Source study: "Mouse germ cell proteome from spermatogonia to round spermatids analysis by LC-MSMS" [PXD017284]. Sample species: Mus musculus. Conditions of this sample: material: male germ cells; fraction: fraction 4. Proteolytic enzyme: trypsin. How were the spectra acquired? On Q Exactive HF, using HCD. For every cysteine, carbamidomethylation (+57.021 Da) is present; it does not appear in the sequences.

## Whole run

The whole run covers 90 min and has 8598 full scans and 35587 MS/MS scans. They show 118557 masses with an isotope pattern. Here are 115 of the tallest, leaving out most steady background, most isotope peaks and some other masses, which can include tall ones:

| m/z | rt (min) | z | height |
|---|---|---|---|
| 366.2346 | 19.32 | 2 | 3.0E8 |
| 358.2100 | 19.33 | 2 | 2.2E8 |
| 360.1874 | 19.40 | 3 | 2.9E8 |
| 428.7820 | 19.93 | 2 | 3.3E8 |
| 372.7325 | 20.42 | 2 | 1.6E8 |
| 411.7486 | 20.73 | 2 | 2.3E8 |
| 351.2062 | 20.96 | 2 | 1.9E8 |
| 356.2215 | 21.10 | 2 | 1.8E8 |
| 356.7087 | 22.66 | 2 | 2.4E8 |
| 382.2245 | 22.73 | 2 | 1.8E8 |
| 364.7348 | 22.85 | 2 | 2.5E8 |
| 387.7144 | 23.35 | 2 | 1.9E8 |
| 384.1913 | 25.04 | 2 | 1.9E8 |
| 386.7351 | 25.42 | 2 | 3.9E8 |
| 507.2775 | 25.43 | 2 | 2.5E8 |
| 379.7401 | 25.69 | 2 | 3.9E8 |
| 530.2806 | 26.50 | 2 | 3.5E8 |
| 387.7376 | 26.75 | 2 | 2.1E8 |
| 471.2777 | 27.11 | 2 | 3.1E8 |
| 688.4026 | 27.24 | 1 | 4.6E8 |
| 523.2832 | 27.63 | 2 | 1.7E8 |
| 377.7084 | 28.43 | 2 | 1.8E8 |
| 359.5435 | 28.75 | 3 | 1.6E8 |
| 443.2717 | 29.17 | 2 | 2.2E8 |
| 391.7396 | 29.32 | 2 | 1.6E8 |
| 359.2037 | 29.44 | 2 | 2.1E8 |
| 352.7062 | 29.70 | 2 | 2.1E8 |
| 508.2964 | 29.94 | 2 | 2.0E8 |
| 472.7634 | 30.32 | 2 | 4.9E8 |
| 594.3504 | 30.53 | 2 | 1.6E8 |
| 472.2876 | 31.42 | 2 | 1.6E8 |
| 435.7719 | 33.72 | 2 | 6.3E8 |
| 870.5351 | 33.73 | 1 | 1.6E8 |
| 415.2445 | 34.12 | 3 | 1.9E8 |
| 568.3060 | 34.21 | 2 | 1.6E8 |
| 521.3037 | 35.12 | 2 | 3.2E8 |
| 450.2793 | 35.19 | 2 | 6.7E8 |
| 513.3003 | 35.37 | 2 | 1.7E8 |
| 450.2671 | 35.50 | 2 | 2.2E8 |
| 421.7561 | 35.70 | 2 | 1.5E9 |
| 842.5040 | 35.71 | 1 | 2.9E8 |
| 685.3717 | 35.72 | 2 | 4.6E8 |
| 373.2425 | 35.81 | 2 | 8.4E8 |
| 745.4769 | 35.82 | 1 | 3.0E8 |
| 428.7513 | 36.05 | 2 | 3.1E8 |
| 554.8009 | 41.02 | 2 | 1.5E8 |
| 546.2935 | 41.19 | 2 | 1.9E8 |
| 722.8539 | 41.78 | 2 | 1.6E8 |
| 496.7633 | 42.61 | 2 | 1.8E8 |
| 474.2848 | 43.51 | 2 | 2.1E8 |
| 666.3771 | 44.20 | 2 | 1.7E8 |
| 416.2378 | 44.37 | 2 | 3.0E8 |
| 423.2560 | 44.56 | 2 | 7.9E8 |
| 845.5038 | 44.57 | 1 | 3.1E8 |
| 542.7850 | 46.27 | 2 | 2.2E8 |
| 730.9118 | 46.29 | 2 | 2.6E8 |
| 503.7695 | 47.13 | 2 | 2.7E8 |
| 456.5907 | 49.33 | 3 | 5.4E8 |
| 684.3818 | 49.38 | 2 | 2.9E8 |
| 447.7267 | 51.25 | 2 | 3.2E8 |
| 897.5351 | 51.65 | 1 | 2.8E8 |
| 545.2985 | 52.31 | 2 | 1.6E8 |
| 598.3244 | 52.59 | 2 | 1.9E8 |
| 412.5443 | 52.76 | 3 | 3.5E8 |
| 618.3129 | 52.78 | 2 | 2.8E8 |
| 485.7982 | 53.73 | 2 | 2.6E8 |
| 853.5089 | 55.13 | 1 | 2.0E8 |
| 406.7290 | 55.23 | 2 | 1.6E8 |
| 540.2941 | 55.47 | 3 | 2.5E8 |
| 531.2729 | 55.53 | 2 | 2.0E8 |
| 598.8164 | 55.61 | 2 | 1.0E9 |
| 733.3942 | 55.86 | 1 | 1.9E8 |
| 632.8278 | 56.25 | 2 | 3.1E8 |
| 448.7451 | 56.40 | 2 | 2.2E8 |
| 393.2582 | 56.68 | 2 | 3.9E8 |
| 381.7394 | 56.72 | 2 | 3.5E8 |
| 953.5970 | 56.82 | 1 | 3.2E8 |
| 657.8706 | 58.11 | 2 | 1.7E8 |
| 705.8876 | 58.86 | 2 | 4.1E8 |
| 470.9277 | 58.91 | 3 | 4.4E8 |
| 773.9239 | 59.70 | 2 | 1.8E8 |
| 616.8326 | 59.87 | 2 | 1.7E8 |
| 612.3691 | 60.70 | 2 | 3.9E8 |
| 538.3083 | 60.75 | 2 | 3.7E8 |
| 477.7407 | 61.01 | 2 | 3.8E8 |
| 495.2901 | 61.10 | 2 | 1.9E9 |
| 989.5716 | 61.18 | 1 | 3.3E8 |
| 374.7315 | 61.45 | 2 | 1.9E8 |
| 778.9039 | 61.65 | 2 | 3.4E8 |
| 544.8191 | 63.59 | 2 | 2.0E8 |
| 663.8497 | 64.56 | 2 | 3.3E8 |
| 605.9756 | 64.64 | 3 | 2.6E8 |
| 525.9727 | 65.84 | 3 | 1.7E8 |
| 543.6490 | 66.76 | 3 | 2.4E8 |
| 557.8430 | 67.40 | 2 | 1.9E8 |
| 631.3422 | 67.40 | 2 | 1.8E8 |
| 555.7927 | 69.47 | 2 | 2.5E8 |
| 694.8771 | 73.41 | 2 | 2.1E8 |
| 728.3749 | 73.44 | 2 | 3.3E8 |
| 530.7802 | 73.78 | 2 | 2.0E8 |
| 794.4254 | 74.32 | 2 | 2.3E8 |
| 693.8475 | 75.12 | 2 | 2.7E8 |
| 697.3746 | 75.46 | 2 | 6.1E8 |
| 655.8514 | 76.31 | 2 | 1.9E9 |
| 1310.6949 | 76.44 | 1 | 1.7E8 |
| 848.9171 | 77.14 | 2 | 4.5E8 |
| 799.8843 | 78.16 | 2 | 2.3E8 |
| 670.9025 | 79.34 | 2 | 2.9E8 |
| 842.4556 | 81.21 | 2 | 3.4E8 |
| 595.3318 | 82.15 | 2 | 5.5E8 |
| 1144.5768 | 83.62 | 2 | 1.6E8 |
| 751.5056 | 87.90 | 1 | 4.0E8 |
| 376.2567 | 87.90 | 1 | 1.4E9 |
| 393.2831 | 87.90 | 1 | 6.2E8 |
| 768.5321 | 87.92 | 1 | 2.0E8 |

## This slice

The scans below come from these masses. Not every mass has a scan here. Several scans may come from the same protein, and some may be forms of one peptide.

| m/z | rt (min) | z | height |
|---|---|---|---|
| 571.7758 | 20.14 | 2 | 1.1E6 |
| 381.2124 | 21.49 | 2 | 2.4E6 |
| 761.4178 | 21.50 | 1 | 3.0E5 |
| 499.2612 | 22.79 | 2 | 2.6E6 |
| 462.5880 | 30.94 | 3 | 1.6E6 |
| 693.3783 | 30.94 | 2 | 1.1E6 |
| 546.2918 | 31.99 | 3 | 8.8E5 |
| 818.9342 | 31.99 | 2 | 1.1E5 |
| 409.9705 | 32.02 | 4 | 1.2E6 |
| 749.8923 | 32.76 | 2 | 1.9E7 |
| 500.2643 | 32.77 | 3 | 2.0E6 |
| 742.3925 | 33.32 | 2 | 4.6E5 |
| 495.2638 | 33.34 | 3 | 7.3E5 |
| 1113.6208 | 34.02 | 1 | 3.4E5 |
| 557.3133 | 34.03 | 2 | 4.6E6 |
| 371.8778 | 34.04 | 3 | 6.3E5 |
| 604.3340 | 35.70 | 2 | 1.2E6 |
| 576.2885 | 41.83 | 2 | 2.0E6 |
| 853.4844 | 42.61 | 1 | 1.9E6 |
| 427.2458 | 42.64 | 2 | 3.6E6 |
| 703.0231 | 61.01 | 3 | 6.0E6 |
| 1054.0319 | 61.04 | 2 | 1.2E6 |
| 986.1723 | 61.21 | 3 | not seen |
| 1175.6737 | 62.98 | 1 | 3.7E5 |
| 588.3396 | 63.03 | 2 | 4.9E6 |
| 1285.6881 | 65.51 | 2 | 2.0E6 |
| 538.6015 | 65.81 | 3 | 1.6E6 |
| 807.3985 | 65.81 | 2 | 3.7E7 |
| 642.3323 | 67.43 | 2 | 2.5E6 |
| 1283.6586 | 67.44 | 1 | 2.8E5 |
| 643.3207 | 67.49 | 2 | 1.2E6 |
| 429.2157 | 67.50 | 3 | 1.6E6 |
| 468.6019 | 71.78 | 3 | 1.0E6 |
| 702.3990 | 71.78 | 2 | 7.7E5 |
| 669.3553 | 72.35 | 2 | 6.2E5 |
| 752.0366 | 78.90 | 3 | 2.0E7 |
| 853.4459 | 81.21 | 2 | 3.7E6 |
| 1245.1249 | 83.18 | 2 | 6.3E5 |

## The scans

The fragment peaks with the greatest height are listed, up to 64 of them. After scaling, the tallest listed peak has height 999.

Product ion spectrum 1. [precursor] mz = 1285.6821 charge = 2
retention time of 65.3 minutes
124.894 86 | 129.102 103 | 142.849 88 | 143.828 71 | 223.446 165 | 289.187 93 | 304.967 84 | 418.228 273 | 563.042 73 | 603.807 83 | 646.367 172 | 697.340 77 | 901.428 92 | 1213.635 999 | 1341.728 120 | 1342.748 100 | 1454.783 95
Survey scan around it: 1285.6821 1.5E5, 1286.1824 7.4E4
Hits:
  LTGAGGGGCGITLLKPGLEQATVEAAK at M+1	60%
From: Mevalonate kinase (Mvk, Q9R008), if the peptide is right
Peak assignments:
| m/z | ion |
|---|---|
| 1213.635 | y12 |
| 418.228 | y4 |
| 1341.728 | y13 |
| 129.102 | y1-H2O |
| 289.187 | y3 |
| 901.428 | b11 |

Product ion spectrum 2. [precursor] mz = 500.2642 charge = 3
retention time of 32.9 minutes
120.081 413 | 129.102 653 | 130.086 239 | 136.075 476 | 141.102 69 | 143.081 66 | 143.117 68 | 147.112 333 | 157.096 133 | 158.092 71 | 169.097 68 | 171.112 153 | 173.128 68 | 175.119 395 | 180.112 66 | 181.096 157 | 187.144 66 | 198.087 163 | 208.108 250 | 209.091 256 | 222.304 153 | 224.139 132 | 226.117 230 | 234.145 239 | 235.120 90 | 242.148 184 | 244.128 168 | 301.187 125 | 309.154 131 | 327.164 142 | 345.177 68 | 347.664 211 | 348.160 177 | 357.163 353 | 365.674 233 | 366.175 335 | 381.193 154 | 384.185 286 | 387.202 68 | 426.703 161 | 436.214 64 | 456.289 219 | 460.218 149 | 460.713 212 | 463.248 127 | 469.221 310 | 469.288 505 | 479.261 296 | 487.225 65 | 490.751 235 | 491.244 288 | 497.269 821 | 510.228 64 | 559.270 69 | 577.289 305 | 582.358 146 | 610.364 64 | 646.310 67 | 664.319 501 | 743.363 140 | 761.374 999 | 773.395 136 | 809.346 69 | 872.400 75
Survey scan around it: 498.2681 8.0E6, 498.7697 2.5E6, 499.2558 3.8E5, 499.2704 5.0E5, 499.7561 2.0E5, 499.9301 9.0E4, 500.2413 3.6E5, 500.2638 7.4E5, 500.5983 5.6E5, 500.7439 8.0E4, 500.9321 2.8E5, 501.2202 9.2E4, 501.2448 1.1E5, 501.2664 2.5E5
Hits:
  PAGTGLLQPSGGTQSK	99%
From: Replication protein A 70 kDa DNA-binding subunit (Rpa1, Q8VEE4)
Peak assignments:
| m/z | ion |
|---|---|
| 761.374 | y8 |
| 497.269 | b6 |
| 129.102 | y1-H2O |
| 664.319 | y7 |
| 366.175 | b5-H2O |
| 147.112 | y1 |
| 577.289 | y6 |
| 479.261 | b6-H2O |
| 384.185 | b5 |
| 208.108 | b3-H2O |
| 234.145 | y2 |
| 130.086 | y1-NH3 |
| 226.117 | b3 |
| 242.148 | int(LQ) |
| 381.193 | y8 2+ |
| 171.112 | int(GL) |
| 327.164 | b4 |
| 743.363 | y8-H2O |
| 309.154 | b4-H2O |
| 463.248 | y4 |
| 872.400 | y9-NH3 |
| 141.102 | a2 |
| 345.177 | y3-NH3 |
| 143.117 | int(GL-CO) |
| 169.097 | b2 |
| 646.310 | y7-H2O |
| 436.214 | y9-H2O 2+ |

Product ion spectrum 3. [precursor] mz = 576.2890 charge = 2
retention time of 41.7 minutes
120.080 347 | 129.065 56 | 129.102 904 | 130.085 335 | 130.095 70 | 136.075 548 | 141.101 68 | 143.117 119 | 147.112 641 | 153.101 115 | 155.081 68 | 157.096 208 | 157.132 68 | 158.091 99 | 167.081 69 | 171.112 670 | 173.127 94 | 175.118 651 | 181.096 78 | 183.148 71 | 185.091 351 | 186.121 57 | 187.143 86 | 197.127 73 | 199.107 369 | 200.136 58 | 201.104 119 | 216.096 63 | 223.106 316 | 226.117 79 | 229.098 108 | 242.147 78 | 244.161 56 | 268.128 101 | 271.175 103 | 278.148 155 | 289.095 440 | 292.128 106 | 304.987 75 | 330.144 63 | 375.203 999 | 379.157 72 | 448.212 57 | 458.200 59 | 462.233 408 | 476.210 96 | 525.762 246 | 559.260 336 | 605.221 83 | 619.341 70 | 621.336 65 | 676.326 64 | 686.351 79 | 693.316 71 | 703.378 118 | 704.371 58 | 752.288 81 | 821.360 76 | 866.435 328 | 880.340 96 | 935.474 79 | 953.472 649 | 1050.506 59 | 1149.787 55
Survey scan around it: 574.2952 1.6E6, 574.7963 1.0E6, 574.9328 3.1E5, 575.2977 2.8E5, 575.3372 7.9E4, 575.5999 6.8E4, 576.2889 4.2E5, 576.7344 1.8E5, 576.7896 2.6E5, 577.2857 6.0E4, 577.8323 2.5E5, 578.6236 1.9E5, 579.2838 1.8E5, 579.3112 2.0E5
Hits:
  TPSYQLSPMK	99%
From: Nibrin (Nbn, Q9R207)
Peak assignments:
| m/z | ion |
|---|---|
| 375.203 | y3 |
| 129.102 | y1-H2O |
| 171.112 | a2 |
| 953.472 | y8 |
| 147.112 | y1 |
| 136.075 | Imm-Y |
| 462.233 | y4 |
| 199.107 | b2 |
| 185.091 | int(PS) |
| 130.085 | y1-NH3 |
| 866.435 | y7 |
| 525.762 | y9 2+ |
| 157.096 | int(PS-CO) |
| 278.148 | y2 |
| 201.104 | int(PM-CO) |
| 703.378 | y6 |
| 229.098 | int(PM) |
| 292.128 | int(YQ) |
| 268.128 | b3-H2O |
| 476.210 | int(PSYQ) |
| 686.351 | y6-NH3 |
| 935.474 | y8-H2O |
| 181.096 | b2-H2O |
| 242.147 | int(QL) |
| 379.157 | int(SYQ) |
| 167.081 | int(PS-H2O) |
| 676.326 | int(PSYQLS) |
| 1050.506 | y9 |

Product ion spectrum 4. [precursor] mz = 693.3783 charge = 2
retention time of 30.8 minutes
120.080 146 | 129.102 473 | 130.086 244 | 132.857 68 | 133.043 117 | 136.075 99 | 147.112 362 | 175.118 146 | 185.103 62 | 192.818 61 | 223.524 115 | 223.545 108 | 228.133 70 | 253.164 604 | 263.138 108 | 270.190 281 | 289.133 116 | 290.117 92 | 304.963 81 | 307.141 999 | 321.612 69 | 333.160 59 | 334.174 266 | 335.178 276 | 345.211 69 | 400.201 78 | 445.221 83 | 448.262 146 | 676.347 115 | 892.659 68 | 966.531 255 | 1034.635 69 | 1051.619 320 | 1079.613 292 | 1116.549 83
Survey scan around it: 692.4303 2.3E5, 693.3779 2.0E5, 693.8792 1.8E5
Hits:
  IRPIAEQTGICK	90%
From: Lysine-specific demethylase 5B (Kdm5b, Q80Y84)
Peak assignments:
| m/z | ion |
|---|---|
| 307.141 | y2 |
| 253.164 | b2-NH3 |
| 129.102 | y1-H2O |
| 147.112 | y1 |
| 1051.619 | a10 |
| 1079.613 | b10 |
| 270.190 | b2 |
| 966.531 | b9 |
| 130.086 | y1-NH3 |
| 133.043 | Imm-C(cam) |
| 289.133 | y2-H2O |
| 290.117 | y2-NH3 |

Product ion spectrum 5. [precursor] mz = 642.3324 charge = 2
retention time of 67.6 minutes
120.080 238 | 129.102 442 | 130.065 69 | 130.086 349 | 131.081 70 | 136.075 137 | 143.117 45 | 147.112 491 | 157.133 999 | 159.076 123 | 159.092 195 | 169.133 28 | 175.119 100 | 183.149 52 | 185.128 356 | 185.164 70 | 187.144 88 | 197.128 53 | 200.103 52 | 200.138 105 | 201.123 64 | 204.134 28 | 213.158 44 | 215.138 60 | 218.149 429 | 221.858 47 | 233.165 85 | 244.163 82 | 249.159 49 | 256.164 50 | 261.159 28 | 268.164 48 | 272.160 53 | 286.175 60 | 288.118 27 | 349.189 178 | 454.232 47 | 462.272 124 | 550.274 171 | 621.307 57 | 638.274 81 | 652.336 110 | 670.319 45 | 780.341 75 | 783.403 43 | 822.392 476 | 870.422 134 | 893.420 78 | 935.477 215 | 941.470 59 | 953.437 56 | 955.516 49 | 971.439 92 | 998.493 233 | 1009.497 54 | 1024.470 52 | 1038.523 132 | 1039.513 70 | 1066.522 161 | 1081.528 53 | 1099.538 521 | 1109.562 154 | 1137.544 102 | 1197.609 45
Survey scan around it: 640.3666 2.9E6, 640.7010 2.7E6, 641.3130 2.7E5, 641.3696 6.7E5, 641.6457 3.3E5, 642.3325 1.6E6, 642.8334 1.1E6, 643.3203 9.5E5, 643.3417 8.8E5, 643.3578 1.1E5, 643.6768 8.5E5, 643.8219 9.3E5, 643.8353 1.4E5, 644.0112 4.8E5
Hits:
  AITGASLADIMAK with a sodium ion in place of a proton (+21.982 Da); the site is not settled	90%
From: Large ribosomal subunit protein eL24 (Rpl24, Q8BP67)
Peak assignments:
| m/z | ion |
|---|---|
| 157.133 | a2 |
| 1099.538 | y11 |
| 147.112 | y1 |
| 822.392 | b9 |
| 129.102 | y1-H2O |
| 218.149 | y2 |
| 185.128 | b2 |
| 130.086 | y1-NH3 |
| 998.493 | y10 |
| 935.477 | b10 |
| 349.189 | y3 |
| 550.274 | y11 2+ |
| 1066.522 | b11 |
| 1109.562 | a12 |
| 1038.523 | a11 |
| 462.272 | y4 |
| 159.076 | int(TG) |
| 200.138 | y2-H2O |
| 1137.544 | b12 |
| 187.144 | int(IT-CO) |
| 131.081 | int(TG-CO) |
| 201.123 | y2-NH3 |
| 286.175 | b3 |
| 215.138 | int(IT) |
| 941.470 | y9 |
| 1081.528 | y11-H2O |
| 272.160 | int(ITG) |
| 197.128 | int(IT-H2O) |
| 268.164 | b3-H2O |
| 670.319 | y6 |
| 783.403 | y7 |

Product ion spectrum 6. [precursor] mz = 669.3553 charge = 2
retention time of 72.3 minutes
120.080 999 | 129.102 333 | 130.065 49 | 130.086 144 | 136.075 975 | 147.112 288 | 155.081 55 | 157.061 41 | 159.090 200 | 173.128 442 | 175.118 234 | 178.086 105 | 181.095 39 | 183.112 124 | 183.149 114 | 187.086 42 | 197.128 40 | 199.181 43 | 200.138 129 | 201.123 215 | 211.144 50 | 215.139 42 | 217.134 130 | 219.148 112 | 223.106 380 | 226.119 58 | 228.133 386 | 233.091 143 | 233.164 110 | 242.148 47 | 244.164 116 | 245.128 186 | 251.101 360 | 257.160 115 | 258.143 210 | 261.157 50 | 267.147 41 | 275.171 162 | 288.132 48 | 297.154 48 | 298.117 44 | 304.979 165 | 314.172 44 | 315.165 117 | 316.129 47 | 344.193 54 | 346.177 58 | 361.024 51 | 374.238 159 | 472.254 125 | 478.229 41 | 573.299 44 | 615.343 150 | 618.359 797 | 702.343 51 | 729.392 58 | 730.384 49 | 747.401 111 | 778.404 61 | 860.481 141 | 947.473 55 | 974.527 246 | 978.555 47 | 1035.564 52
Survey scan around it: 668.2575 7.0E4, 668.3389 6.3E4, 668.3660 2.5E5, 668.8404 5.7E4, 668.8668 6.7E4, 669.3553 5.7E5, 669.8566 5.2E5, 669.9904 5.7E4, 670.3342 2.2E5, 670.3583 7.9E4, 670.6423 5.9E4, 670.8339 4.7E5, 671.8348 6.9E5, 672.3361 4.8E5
Hits:
  YSINLEPFVQK	99%
From: Lactosylceramide alpha-2,3-sialyltransferase (St3gal5, O88829)
Peak assignments:
| m/z | ion |
|---|---|
| 120.080 | Imm-F |
| 136.075 | Imm-Y |
| 618.359 | y5 |
| 173.128 | int(SI-CO) |
| 228.133 | int(IN) |
| 223.106 | a2 |
| 251.101 | b2 |
| 129.102 | y1-H2O |
| 147.112 | y1 |
| 974.527 | y8 |
| 201.123 | int(SI) |
| 258.143 | y2-NH3 |
| 245.128 | int(PF) |
| 275.171 | y2 |
| 374.238 | y3 |
| 130.086 | y1-NH3 |
| 233.091 | b2-H2O |
| 860.481 | y7 |
| 217.134 | int(PF-CO) |
| 200.138 | int(IN-CO) |
| 472.254 | int(PFVQ) |
| 183.112 | int(SI-H2O) |
| 315.165 | int(SIN) |
| 257.160 | y2-H2O |
| 747.401 | y6 |
| 346.177 | b3-H2O |
| 729.392 | y6-H2O |
| 344.193 | int(PFV) |
| 702.343 | b6-H2O |
| 297.154 | int(SIN-H2O) |
| 573.299 | b5-H2O |
| 478.229 | b4 |

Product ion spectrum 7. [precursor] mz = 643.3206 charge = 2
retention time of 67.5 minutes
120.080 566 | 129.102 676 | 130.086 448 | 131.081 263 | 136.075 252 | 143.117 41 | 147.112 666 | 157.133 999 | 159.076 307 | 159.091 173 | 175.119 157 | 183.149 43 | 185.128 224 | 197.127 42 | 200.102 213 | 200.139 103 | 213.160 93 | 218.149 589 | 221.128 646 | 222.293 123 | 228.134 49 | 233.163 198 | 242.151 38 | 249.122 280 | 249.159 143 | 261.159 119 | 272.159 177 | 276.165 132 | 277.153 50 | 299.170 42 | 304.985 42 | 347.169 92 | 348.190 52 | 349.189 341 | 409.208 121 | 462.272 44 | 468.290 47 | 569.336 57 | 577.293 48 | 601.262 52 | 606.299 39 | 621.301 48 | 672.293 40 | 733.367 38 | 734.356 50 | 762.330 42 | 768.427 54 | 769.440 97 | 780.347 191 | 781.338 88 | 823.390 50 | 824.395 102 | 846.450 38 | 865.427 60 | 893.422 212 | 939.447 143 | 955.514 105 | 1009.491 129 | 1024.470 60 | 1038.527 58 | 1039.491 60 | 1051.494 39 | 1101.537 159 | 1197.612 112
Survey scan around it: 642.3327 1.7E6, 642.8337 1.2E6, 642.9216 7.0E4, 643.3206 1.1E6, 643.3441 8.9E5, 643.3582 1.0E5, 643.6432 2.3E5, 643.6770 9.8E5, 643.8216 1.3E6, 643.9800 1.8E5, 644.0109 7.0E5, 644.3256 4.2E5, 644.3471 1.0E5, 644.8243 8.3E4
Against scan 5, this peptide measures about 1.98 Da heavier. Shared peaks include scan 5's b2, y1, y2, y3 and y4. Shifted by that mass: scan 5's y6 to 672.293.
Hits:
  AITGASLADIMAK plus an aluminium ion in place of three protons (+23.958 Da), site not determined	90%
From: Large ribosomal subunit protein eL24 (Rpl24, Q8BP67)
Peak assignments:
| m/z | ion |
|---|---|
| 157.133 | a2 |
| 129.102 | y1-H2O |
| 147.112 | y1 |
| 218.149 | y2 |
| 130.086 | y1-NH3 |
| 349.189 | y3 |
| 185.128 | b2 |
| 272.159 | int(ITG) |
| 200.139 | y2-H2O |
| 601.262 | y5 |
| 462.272 | y4 |
| 672.293 | y6 |

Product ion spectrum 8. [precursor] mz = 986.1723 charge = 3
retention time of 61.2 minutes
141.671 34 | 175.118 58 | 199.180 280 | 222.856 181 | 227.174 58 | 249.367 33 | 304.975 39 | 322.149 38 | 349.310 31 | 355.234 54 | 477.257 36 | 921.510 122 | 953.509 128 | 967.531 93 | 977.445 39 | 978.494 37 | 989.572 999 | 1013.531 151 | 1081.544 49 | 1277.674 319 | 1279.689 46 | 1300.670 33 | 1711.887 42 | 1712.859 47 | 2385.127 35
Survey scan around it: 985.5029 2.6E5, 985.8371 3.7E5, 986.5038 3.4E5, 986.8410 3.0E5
Hits:
  LIQSTSEENQIPSHLPVCPSLQHIAR at M+2	90%
From: Nischarin (Nisch, Q80TM9)
Peak assignments:
| m/z | ion |
|---|---|
| 1277.674 | y11 |
| 199.180 | a2 |
| 921.510 | y8 |
| 175.118 | y1 |
| 227.174 | b2 |
| 355.234 | b3 |
| 1081.544 | y9 |
| 1711.887 | y15 |
| 322.149 | int(PSH) |
| 1300.670 | y23 2+ |

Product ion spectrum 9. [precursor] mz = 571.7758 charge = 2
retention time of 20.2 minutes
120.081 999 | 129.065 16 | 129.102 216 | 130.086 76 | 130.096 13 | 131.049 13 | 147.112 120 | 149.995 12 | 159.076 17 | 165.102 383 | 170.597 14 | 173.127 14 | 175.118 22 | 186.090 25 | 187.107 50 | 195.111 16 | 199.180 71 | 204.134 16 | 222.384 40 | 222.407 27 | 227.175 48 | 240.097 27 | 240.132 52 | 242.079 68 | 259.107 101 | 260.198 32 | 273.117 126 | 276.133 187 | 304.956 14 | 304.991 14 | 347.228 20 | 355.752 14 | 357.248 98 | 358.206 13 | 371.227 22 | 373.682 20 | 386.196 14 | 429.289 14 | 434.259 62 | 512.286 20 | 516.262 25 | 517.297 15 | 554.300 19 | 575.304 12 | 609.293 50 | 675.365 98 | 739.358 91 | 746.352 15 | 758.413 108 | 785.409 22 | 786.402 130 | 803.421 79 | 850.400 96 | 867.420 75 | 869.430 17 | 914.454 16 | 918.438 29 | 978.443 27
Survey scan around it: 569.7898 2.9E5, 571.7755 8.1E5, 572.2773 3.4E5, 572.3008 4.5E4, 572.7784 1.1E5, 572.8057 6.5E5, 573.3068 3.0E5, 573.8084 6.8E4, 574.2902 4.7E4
Hits:
  FQQGTM(+15.99)SSLK	99%
From: Mevalonate kinase (Mvk, Q9R008)
Peak assignments:
| m/z | ion |
|---|---|
| 120.081 | Imm-F |
| 129.102 | y1-H2O |
| 276.133 | b2 |
| 147.112 | y1 |
| 259.107 | b2-NH3 |
| 675.365 | y7-CH4SO |
| 850.400 | y8-NH3 |
| 739.358 | y7 |
| 803.421 | y8-CH4SO |
| 130.086 | y1-NH3 |
| 867.420 | y8 |
| 434.259 | y4 |
| 260.198 | y2 |
| 347.228 | y3 |
| 159.076 | int(GT) |
| 517.297 | y5-CH4SO |

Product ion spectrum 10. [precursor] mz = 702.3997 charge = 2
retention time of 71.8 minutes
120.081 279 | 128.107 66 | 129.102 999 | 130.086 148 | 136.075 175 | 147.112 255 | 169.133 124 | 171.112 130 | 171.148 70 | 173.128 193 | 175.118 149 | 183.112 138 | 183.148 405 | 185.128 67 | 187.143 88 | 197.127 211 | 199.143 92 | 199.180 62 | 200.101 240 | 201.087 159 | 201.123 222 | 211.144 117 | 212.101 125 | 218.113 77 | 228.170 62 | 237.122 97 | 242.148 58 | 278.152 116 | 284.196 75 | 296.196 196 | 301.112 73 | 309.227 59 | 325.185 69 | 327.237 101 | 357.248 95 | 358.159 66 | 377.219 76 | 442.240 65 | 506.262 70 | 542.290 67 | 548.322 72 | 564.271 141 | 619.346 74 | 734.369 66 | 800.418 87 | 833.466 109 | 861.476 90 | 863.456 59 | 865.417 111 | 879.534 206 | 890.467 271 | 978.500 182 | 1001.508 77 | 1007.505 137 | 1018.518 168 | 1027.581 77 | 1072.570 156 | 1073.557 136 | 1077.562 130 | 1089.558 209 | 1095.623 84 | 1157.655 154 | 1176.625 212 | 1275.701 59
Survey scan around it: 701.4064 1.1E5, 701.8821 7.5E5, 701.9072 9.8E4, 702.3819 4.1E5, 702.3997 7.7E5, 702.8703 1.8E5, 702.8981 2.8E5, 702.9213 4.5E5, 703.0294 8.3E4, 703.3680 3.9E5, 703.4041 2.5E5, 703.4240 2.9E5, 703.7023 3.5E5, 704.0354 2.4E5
Hits:
  KVVVLMDLEVMK	99%
From: Replication protein A 70 kDa DNA-binding subunit (Rpa1, Q8VEE4)
Peak assignments:
| m/z | ion |
|---|---|
| 129.102 | y1-H2O |
| 147.112 | y1 |
| 1176.625 | y10 |
| 978.500 | y8 |
| 130.086 | y1-NH3 |
| 1077.562 | y9 |
| 211.144 | b2-NH3 |
| 278.152 | y2 |
| 865.417 | y7 |
| 327.237 | b3 |
| 1027.581 | b9 |
| 377.219 | y3 |
| 619.346 | y5 |
| 506.262 | y4 |
| 734.369 | y6 |
| 358.159 | int(DLE) |
| 228.170 | b2 |
| 309.227 | b3-H2O |
| 1275.701 | y11 |

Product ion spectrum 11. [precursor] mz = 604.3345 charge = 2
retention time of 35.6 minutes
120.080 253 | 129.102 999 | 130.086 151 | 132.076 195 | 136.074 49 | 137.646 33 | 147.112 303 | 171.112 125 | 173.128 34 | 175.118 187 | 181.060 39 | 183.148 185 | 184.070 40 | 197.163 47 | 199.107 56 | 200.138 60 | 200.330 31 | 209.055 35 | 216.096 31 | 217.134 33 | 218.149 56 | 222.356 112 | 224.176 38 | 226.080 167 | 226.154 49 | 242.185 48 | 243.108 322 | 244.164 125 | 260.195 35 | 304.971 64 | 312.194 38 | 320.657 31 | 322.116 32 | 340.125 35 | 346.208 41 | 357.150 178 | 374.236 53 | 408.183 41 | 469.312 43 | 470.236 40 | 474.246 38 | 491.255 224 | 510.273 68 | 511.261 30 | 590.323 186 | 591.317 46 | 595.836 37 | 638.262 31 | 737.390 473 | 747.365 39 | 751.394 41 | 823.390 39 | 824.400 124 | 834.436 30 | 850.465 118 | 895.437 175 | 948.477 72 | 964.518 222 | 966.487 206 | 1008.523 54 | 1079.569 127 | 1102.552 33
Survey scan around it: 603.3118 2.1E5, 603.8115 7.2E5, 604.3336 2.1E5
Hits:
  KLSQETFNIK	99%
From: Nibrin (Nbn, Q9R207)
Peak assignments:
| m/z | ion |
|---|---|
| 129.102 | y1-H2O |
| 147.112 | y1 |
| 120.080 | Imm-F |
| 966.487 | y8 |
| 130.086 | y1-NH3 |
| 1079.569 | y9 |
| 948.477 | b8 |
| 374.236 | y3 |
| 242.185 | b2 |
| 751.394 | y6 |
| 312.194 | b3-NH3 |
| 224.176 | b2-H2O |
| 260.195 | y2 |
| 834.436 | b7 |

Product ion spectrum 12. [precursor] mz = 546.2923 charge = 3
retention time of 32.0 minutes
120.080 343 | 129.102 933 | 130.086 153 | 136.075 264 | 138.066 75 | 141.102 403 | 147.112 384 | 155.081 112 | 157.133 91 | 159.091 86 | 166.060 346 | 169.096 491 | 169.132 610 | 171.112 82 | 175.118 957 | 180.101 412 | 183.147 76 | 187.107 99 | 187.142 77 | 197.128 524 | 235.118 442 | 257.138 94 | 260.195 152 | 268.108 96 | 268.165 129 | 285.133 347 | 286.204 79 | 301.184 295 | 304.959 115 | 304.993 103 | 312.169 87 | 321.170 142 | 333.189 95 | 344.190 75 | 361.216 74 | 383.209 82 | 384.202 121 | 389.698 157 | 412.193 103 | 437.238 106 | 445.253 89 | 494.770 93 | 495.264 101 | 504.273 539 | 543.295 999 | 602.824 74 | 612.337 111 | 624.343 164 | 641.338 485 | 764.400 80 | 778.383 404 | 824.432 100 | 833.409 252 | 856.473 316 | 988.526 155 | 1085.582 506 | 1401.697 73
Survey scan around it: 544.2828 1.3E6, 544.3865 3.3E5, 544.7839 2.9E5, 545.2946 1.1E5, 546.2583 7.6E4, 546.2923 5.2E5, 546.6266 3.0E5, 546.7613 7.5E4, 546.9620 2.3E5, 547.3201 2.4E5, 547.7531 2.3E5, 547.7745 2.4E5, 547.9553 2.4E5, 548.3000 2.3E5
Hits:
  APVFHPPIHHSLER	99%
From: Probable JmjC domain-containing histone demethylation protein 2C (Jmjd1c, Q69ZK6)
Peak assignments:
| m/z | ion |
|---|---|
| 543.295 | y9 2+ |
| 175.118 | y1 |
| 169.132 | int(PV-CO) |
| 504.273 | y4 |
| 197.128 | int(PV) |
| 1085.582 | y9 |
| 169.096 | b2 |
| 641.338 | y5 |
| 235.118 | int(HP) |
| 778.383 | y6 |
| 141.102 | a2 |
| 285.133 | int(FH) |
| 120.080 | Imm-F |
| 389.698 | y6 2+ |
| 988.526 | y8 |
| 321.170 | y5 2+ |
| 268.165 | b3 |
| 384.202 | int(VFH) |
| 437.238 | y7-H2O 2+ |
| 257.138 | int(FH-CO) |
| 494.770 | y8 2+ |
| 445.253 | int(HPPI) |
| 312.169 | y5-H2O 2+ |
| 602.824 | y10-H2O 2+ |

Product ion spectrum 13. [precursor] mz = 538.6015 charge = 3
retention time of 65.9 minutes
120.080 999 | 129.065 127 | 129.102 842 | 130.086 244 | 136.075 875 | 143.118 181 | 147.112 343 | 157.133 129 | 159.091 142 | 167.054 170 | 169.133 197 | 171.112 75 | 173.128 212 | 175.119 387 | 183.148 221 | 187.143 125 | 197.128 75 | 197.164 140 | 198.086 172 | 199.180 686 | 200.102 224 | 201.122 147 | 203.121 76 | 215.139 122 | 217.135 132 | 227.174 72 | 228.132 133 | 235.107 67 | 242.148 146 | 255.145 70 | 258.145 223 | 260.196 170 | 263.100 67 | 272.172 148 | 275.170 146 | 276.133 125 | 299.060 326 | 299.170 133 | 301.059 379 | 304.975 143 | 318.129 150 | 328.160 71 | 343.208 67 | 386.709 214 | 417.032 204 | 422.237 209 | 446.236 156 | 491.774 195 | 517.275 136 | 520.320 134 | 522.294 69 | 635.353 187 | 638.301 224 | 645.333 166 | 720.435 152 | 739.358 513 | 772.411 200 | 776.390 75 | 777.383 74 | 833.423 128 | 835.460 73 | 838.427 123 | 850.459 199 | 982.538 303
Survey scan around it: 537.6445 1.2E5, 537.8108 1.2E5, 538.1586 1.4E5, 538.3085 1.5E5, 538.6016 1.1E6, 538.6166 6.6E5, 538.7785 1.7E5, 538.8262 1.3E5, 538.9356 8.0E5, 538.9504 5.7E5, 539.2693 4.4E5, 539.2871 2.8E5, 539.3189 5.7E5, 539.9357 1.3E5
Hits:
  FGIQAQMVTTDFQK	99%
From: Proteasome subunit beta type-3 (Psmb3, Q9R1P1)
Peak assignments:
| m/z | ion |
|---|---|
| 120.080 | Imm-F |
| 129.102 | y1-H2O |
| 739.358 | y6 |
| 147.112 | y1 |
| 130.086 | y1-NH3 |
| 258.145 | y2-NH3 |
| 422.237 | y3 |
| 645.333 | b6 |
| 446.236 | b4 |
| 318.129 | int(TTD) |
| 275.170 | y2 |
| 517.275 | b5 |
| 299.170 | int(GIQ) |
| 838.427 | y7 |
| 328.160 | int(QAQ) |

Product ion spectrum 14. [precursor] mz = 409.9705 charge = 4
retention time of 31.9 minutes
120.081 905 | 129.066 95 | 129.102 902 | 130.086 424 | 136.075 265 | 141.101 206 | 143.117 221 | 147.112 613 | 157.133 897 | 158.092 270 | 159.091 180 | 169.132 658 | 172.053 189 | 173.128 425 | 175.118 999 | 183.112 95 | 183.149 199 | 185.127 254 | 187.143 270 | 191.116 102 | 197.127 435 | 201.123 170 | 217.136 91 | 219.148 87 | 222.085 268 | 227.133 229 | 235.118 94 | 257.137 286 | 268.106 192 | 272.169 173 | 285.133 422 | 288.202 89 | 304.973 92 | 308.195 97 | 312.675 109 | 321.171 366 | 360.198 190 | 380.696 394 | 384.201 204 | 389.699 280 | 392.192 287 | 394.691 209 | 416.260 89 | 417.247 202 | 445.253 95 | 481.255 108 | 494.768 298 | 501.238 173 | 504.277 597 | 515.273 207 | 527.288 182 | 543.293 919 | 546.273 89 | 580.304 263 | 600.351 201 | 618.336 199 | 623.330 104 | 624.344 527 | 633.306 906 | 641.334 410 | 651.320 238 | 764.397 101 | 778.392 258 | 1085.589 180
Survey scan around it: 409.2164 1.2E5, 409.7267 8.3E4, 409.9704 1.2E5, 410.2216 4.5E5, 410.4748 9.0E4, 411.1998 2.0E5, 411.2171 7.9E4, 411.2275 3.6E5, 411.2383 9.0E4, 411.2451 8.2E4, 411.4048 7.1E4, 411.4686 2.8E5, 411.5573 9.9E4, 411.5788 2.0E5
Same neutral mass as scan 12, in a different charge state and at about the same time. Recurring here: scan 12's y4, y5, y5 2+, y6, y6 2+, y8 2+, y9 and y9 2+.
Hits:
  APVFHPPIHHSLER	99%
From: Probable JmjC domain-containing histone demethylation protein 2C (Jmjd1c, Q69ZK6)
Peak assignments:
| m/z | ion |
|---|---|
| 175.118 | y1 |
| 543.293 | y9 2+ |
| 120.081 | Imm-F |
| 504.277 | y4 |
| 641.334 | y5 |
| 380.696 | y6-H2O 2+ |
| 321.171 | y5 2+ |
| 494.768 | y8 2+ |
| 389.699 | y6 2+ |
| 158.092 | y1-NH3 |
| 778.392 | y6 |
| 141.101 | a2 |
| 384.201 | int(VFH) |
| 417.247 | y3 |
| 1085.589 | y9 |
| 481.255 | int(PVFH) |
| 623.330 | y5-H2O |
| 308.195 | int(PPI) |
| 445.253 | int(HPPI) |

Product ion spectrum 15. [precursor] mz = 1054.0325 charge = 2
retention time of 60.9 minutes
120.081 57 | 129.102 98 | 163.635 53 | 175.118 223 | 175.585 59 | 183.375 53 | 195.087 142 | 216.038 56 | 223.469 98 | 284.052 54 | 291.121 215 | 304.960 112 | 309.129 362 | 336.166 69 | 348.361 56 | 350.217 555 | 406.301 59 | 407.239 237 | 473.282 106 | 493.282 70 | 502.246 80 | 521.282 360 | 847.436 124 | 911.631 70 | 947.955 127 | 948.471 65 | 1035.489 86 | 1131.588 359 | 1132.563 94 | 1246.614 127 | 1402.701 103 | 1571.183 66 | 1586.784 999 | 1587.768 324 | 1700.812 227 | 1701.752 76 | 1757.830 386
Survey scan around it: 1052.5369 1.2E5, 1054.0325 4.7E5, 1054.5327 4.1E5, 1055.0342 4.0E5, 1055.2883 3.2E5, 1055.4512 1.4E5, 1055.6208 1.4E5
Hits:
  VIHGNPSGVDNAVSTWGGALR	99%
From: Mevalonate kinase (Mvk, Q9R008)
Peak assignments:
| m/z | ion |
|---|---|
| 1586.784 | y16 |
| 350.217 | b3 |
| 1757.830 | y18 |
| 309.129 | int(HGN) |
| 521.282 | b5 |
| 1131.588 | y11 |
| 407.239 | b4 |
| 1700.812 | y17 |
| 175.118 | y1 |
| 195.087 | int(HG) |
| 947.955 | y19 2+ |
| 1246.614 | y12 |
| 847.436 | y8 |
| 473.282 | y5 |
| 1402.701 | y14 |
| 493.282 | a5 |

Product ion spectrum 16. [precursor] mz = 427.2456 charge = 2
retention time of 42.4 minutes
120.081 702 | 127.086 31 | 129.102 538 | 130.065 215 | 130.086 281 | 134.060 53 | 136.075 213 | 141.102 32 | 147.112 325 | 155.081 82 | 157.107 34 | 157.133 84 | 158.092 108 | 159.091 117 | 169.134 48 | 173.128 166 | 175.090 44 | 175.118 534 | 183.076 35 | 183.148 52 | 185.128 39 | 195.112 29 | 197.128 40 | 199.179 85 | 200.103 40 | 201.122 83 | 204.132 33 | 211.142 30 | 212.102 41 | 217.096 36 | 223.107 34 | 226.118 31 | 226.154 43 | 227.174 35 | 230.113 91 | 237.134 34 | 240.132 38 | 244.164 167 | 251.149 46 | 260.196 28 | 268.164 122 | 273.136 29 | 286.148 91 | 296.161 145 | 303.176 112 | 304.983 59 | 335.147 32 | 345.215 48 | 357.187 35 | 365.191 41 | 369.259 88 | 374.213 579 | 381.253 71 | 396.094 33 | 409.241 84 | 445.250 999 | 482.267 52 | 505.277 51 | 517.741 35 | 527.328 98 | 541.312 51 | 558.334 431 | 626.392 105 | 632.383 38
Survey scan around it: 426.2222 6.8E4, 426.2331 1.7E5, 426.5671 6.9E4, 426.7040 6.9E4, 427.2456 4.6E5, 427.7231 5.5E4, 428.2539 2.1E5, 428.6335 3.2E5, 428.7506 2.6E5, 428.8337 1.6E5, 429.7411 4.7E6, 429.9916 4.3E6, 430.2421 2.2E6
Hits:
  (-17.03)-QAILAAQR	99%
From: Endothelial differentiation-related factor 1 (Edf1, Q9JMG1)
Peak assignments:
| m/z | ion |
|---|---|
| 445.250 | y4 |
| 374.213 | y3 |
| 175.118 | y1 |
| 558.334 | y5 |
| 296.161 | b3 |
| 268.164 | a3 |
| 303.176 | y2 |
| 158.092 | y1-NH3 |
| 286.148 | y2-NH3 |
| 199.179 | int(IL-CO) |
| 157.133 | int(AI-CO) |
| 409.241 | b4 |
| 155.081 | a2 |
| 541.312 | y5-NH3 |
| 200.103 | int(AQ) |
| 185.128 | int(AI) |
| 357.187 | y3-NH3 |
| 227.174 | int(IL) |
| 183.076 | b2 |
| 157.107 | y1-H2O |

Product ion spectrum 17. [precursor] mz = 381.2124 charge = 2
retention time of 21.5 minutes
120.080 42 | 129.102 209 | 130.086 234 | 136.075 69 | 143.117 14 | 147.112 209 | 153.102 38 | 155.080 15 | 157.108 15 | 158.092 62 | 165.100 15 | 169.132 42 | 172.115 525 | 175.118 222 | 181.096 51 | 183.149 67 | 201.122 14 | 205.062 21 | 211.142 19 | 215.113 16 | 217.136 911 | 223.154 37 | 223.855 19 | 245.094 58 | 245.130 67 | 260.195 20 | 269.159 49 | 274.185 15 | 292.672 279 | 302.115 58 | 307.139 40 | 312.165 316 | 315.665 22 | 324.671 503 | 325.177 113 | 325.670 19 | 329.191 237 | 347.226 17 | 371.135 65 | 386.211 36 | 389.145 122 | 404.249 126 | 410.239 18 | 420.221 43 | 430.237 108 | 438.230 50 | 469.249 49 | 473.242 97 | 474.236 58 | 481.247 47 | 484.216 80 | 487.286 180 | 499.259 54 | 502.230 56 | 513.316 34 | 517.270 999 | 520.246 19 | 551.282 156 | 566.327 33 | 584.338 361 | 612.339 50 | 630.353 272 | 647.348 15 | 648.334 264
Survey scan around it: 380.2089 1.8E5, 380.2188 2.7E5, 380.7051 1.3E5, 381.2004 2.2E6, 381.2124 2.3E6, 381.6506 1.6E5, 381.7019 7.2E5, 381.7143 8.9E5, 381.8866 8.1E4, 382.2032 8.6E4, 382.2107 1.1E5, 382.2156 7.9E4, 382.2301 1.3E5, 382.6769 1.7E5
Hits:
  LPM(+15.99)GSIK	99%
From: Ubiquitin domain-containing protein UBFD1 (Ubfd1, Q78JW9)
Peak assignments:
| m/z | ion |
|---|---|
| 324.671 | y6 2+ |
| 584.338 | y6-CH4SO |
| 292.672 | y6-CH4SO 2+ |
| 648.334 | y6 |
| 130.086 | y1-NH3 |
| 129.102 | y1-H2O |
| 147.112 | y1 |
| 487.286 | y5-CH4SO |
| 551.282 | y5 |
| 404.249 | y4 |
| 389.145 | int(PM(+15.99)GS) |
| 484.216 | b5-H2O |
| 183.149 | a2 |
| 474.236 | a5 |
| 302.115 | int(PM(+15.99)G) |
| 502.230 | b5 |
| 438.230 | b5-CH4SO |
| 315.665 | y6-H2O 2+ |
| 260.195 | y2 |
| 211.142 | b2 |
| 347.226 | y3 |
Looks chimeric with: MLSTPGR/2 at m/z 381.20, with y1 175.118, b2 245.130, y3 329.191, y4 430.237, y5 517.270, y6 630.353

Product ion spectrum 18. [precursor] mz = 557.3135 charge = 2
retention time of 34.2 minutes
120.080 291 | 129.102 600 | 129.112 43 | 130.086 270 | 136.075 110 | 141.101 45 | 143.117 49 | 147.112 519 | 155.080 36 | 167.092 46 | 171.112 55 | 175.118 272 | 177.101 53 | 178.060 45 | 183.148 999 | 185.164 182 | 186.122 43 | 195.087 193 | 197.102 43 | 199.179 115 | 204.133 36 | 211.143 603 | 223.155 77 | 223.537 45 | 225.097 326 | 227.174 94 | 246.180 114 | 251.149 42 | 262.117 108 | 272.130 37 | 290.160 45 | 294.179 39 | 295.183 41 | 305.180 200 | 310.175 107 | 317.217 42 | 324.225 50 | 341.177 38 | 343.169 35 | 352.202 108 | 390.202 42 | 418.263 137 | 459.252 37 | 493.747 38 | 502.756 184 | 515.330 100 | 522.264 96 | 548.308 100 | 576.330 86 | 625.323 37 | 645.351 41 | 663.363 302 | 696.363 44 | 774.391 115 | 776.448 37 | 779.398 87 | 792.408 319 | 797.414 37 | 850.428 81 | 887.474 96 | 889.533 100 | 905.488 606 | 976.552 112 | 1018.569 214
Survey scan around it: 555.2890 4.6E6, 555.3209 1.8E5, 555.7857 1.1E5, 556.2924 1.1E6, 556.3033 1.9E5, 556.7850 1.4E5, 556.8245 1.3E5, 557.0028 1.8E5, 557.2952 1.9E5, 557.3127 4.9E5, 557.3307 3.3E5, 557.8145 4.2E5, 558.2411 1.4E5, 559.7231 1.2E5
Hits:
  HSLSSLATAVK	99%
From: Lysine-specific demethylase 5B (Kdm5b, Q80Y84)
Peak assignments:
| m/z | ion |
|---|---|
| 129.102 | y1-H2O |
| 147.112 | y1 |
| 225.097 | b2 |
| 130.086 | y1-NH3 |
| 418.263 | y4 |
| 246.180 | y2 |
| 889.533 | y9 |
| 548.308 | precursor-H2O 2+ |
| 779.398 | b8-H2O |
| 696.363 | b7 |
| 197.102 | a2 |
| 390.202 | b8-H2O 2+ |
| 317.217 | y3 |
| 776.448 | y8 |
| 625.323 | b6 |
| 797.414 | b8 |

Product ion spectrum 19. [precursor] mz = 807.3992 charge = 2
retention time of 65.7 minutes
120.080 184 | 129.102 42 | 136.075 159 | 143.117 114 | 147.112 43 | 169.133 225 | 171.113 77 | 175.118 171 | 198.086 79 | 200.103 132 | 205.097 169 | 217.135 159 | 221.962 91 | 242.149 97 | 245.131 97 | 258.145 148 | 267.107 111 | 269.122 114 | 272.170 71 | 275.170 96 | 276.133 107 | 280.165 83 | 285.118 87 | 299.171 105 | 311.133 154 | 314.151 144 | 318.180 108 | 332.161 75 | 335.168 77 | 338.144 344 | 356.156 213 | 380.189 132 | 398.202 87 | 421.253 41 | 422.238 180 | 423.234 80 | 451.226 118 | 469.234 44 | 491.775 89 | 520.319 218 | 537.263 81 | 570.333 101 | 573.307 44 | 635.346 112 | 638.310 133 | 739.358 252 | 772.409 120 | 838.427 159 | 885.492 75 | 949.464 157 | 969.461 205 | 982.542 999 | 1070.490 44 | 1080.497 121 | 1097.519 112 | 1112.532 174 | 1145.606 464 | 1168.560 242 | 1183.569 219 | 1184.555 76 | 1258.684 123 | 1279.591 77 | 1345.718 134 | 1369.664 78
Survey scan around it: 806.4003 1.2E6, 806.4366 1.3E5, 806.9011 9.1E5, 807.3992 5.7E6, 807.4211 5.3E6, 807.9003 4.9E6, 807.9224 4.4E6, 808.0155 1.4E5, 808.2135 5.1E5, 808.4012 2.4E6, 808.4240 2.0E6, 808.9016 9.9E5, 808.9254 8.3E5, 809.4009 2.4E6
Same neutral mass as scan 13, at another charge and at about the same time. The peaks in common include scan 13's y1, y2, y3, y6 and y7.
Hits:
  FGIQAQMVTTDFQK	99%
From: Proteasome subunit beta type-3 (Psmb3, Q9R1P1)
Peak assignments:
| m/z | ion |
|---|---|
| 739.358 | y6 |
| 1168.560 | y10 |
| 969.461 | y8 |
| 120.080 | Imm-F |
| 422.238 | y3 |
| 205.097 | b2 |
| 838.427 | y7 |
| 258.145 | y2-NH3 |
| 314.151 | int(MVT-H2O) |
| 638.310 | y5 |
| 1080.497 | y9-NH3 |
| 1097.519 | y9 |
| 318.180 | b3 |
| 299.171 | int(GIQ) |
| 275.170 | y2 |
| 537.263 | y4 |
| 1279.591 | y11-NH3 |
| 332.161 | int(MVT) |
| 147.112 | y1 |
| 129.102 | y1-H2O |

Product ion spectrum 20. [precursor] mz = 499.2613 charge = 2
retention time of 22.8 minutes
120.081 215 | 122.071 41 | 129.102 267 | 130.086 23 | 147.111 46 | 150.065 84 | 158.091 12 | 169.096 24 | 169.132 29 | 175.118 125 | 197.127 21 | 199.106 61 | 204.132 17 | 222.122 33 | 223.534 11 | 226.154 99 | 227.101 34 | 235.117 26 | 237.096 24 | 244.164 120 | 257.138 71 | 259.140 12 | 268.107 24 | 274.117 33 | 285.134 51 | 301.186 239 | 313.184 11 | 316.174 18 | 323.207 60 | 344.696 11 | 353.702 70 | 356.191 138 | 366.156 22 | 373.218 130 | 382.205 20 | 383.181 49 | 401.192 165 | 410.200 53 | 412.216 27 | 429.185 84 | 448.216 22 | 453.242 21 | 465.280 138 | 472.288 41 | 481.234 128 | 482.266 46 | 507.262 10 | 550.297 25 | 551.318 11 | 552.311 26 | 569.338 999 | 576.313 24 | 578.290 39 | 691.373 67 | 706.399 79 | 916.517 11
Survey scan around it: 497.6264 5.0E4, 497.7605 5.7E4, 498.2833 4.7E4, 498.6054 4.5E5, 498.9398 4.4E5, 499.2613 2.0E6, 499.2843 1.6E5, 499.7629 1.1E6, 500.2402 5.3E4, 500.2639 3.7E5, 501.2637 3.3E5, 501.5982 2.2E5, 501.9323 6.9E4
Hits:
  GSFHPVPTR	99%
From: Probable JmjC domain-containing histone demethylation protein 2C (Jmjd1c, Q69ZK6)
Peak assignments:
| m/z | ion |
|---|---|
| 569.338 | y5 |
| 120.081 | Imm-F |
| 401.192 | a4 |
| 356.191 | y3-NH3 |
| 373.218 | y3 |
| 175.118 | y1 |
| 429.185 | b4 |
| 706.399 | y6 |
| 257.138 | int(FH-CO) |
| 353.702 | y6 2+ |
| 199.106 | int(PT) |
| 285.134 | int(FH) |
| 472.288 | y4 |
| 274.117 | b3-H2O |
| 169.132 | int(PV-CO) |
| 235.117 | int(HP) |
| 552.311 | y5-NH3 |
| 197.127 | int(PV) |
| 259.140 | y2-NH3 |
| 158.091 | y1-NH3 |
| 344.696 | y6-H2O 2+ |

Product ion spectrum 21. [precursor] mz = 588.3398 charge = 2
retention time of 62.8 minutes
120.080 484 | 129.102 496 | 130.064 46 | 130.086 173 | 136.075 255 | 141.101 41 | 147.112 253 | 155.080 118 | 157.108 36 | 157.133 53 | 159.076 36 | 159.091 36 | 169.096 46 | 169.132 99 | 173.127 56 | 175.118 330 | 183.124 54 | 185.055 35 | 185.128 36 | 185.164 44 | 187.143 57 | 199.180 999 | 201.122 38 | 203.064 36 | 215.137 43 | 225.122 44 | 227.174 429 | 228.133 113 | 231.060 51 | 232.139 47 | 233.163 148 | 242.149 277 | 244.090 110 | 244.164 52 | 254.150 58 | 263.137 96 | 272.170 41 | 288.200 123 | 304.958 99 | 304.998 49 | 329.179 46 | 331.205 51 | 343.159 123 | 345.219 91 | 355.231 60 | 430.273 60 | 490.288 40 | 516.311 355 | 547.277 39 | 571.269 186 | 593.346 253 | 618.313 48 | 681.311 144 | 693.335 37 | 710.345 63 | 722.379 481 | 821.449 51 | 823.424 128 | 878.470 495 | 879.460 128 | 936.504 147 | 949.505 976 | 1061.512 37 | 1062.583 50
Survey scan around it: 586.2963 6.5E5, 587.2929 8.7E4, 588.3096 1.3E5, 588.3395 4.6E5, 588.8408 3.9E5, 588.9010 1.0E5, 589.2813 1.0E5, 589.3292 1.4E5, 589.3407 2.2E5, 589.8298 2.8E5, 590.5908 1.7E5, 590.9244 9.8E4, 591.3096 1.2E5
Hits:
  LLAGVEYVVGR	99%
From: Nibrin (Nbn, Q9R207)
Peak assignments:
| m/z | ion |
|---|---|
| 199.180 | a2 |
| 949.505 | y9 |
| 878.470 | y8 |
| 722.379 | y6 |
| 227.174 | b2 |
| 175.118 | y1 |
| 242.149 | int(LAG) |
| 136.075 | Imm-Y |
| 593.346 | y5 |
| 228.133 | int(AGV) |
| 263.137 | int(YV) |
| 430.273 | y4 |
| 355.231 | b4 |
| 157.133 | int(LA-CO) |
| 821.449 | y7 |
| 331.205 | y3 |
| 1062.583 | y10 |
| 232.139 | y2 |
| 157.108 | y1-H2O |
| 185.128 | int(LA) |

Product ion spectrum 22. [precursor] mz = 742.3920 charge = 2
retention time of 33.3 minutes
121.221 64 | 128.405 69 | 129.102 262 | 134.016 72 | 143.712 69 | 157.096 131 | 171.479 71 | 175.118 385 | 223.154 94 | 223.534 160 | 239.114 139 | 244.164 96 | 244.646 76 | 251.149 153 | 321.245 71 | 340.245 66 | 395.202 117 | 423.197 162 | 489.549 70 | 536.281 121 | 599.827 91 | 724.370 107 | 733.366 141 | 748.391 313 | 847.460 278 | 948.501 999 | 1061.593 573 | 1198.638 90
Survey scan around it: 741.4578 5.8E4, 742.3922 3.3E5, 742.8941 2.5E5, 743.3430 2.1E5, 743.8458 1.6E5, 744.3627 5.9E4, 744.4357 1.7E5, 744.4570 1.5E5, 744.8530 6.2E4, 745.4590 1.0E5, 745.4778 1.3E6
Hits:
  SPTHLTVSSTNALR	90%
From: Probable JmjC domain-containing histone demethylation protein 2C (Jmjd1c, Q69ZK6)
Peak assignments:
| m/z | ion |
|---|---|
| 948.501 | y9 |
| 1061.593 | y10 |
| 175.118 | y1 |
| 748.391 | y7 |
| 847.460 | y8 |
| 423.197 | b4 |
| 251.149 | int(HL) |
| 239.114 | int(TH) |
| 157.096 | a2 |
| 536.281 | b5 |
| 395.202 | a4 |
| 223.154 | int(HL-CO) |
| 599.827 | y11 2+ |
| 1198.638 | y11 |

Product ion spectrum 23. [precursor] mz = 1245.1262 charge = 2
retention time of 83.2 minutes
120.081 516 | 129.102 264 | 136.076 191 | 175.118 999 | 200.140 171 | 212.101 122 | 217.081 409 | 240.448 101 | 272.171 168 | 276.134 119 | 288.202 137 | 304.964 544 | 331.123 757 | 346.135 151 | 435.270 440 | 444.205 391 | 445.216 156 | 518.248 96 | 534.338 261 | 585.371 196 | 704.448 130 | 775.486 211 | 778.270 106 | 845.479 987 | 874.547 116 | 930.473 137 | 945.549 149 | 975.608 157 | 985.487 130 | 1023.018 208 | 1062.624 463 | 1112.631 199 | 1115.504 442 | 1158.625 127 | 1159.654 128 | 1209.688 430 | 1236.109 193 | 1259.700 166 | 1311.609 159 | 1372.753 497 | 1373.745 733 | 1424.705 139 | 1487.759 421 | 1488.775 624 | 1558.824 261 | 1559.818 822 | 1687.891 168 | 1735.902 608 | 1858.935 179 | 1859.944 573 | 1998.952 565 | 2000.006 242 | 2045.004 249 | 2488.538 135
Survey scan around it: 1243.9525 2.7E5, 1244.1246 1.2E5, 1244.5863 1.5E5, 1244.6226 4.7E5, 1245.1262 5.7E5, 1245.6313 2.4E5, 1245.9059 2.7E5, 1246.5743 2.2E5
Hits:
  SENLGQGDKADYFSTVAAVVFLR at M+2	99%
From: Replication protein A 70 kDa DNA-binding subunit (Rpa1, Q8VEE4)
Peak assignments:
| m/z | ion |
|---|---|
| 175.118 | y1 |
| 1559.818 | y14 13C |
| 331.123 | b3 |
| 1373.745 | y12 13C |
| 1859.944 | y17 13C |
| 120.081 | Imm-F |
| 1372.753 | y12 |
| 1062.624 | y10 |
| 1115.504 | b11 |
| 435.270 | y3 |
| 1209.688 | y11 |
| 217.081 | b2 |
| 444.205 | b4 |
| 534.338 | y4 |
| 1558.824 | y14 |
| 775.486 | y7 |
| 136.076 | Imm-Y |
| 1858.935 | y17 |
| 200.140 | int(KA) |
| 975.608 | y9 |
| 288.202 | y2 |
| 704.448 | y6 |
| 985.487 | y18-NH3 2+ |
| 874.547 | y8 |

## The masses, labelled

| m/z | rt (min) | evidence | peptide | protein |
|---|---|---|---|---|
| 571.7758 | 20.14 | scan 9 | FQQGTM(+15.99)SSLK | Mvk |
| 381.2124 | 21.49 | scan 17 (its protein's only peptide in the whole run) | LPM(+15.99)GSIK | Ubfd1 (rests on one peptide) |
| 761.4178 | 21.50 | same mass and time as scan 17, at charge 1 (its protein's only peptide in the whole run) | LPM(+15.99)GSIK | Ubfd1 (rests on one peptide) |
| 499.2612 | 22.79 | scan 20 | GSFHPVPTR | Jmjd1c |
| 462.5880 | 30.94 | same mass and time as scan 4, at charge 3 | IRPIAEQTGICK | Kdm5b |
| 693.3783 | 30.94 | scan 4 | IRPIAEQTGICK | Kdm5b |
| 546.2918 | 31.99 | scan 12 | APVFHPPIHHSLER | Jmjd1c |
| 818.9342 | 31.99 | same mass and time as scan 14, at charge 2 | APVFHPPIHHSLER | Jmjd1c |
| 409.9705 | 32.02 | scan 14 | APVFHPPIHHSLER | Jmjd1c |
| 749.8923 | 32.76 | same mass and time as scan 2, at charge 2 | PAGTGLLQPSGGTQSK | Rpa1 |
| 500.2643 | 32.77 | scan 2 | PAGTGLLQPSGGTQSK | Rpa1 |
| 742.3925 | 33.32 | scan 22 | SPTHLTVSSTNALR | Jmjd1c |
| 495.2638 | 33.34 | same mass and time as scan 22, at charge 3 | SPTHLTVSSTNALR | Jmjd1c |
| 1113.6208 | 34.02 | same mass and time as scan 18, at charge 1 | HSLSSLATAVK | Kdm5b |
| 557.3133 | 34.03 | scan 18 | HSLSSLATAVK | Kdm5b |
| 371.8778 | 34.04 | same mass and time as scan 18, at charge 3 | HSLSSLATAVK | Kdm5b |
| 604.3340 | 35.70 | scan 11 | KLSQETFNIK | Nbn |
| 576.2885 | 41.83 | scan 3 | TPSYQLSPMK | Nbn |
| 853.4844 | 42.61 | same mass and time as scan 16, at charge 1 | (-17.03)-QAILAAQR | Edf1 |
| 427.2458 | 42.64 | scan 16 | (-17.03)-QAILAAQR | Edf1 |
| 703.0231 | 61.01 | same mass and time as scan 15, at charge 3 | VIHGNPSGVDNAVSTWGGALR | Mvk |
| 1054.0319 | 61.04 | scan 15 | VIHGNPSGVDNAVSTWGGALR | Mvk |
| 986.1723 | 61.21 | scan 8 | LIQSTSEENQIPSHLPVCPSLQHIAR at M+2 | Nisch |
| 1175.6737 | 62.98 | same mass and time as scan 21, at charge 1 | LLAGVEYVVGR | Nbn |
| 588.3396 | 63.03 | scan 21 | LLAGVEYVVGR | Nbn |
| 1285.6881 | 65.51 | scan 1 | LTGAGGGGCGITLLKPGLEQATVEAAK at M+1 (uncertain) | Mvk, if the peptide is right |
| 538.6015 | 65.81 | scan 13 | FGIQAQMVTTDFQK | Psmb3 |
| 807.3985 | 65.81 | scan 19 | FGIQAQMVTTDFQK | Psmb3 |
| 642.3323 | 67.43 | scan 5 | AITGASLADIMAK with a sodium ion in place of a proton (+21.982 Da) (unlocalised) | Rpl24 |
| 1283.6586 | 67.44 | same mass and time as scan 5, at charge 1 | AITGASLADIMAK + a sodium ion in place of a proton (+21.982 Da) (site open) | Rpl24 |
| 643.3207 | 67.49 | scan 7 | AITGASLADIMAK with an aluminium ion in place of three protons (+23.958 Da); the site is not settled | Rpl24 |
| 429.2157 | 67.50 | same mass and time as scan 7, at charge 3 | AITGASLADIMAK and an aluminium ion in place of three protons (+23.958 Da), position not fixed by the fragments | Rpl24 |
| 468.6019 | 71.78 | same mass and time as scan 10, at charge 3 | KVVVLMDLEVMK | Rpa1 |
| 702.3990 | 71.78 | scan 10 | KVVVLMDLEVMK | Rpa1 |
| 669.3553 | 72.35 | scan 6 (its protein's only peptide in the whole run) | YSINLEPFVQK | St3gal5 (rests on one peptide) |
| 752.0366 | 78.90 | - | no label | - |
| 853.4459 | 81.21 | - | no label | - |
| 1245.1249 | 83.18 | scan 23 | SENLGQGDKADYFSTVAAVVFLR at M+2 | Rpa1 |

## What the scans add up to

- Scans 2, 10 and 23: 3 peptides of Replication protein A 70 kDa DNA-binding subunit (Rpa1, Q8VEE4). These scans cover residues 92-103, 177-192 and 459-481 of its 623 residues.
- Scans 3, 11 and 21: 3 peptides of Nibrin (Nbn, Q9R207). These scans cover residues 18-28, 396-405 and 427-436 of its 751 residues.
- Scans 4 and 18: 2 peptides of Lysine-specific demethylase 5B (Kdm5b, Q80Y84). These scans cover residues 52-63 and 985-995 of its 1544 residues.
- Scans 9 and 15: 2 peptides of Mevalonate kinase (Mvk, Q9R008). These scans cover residues 195-225 of its 395 residues. Scan 1 may belong here too.
- Scans 12, 14, 20 and 22: 3 peptides of Probable JmjC domain-containing histone demethylation protein 2C (Jmjd1c, Q69ZK6). These scans cover residues 503-511, 996-1009 and 1017-1030 of its 2350 residues.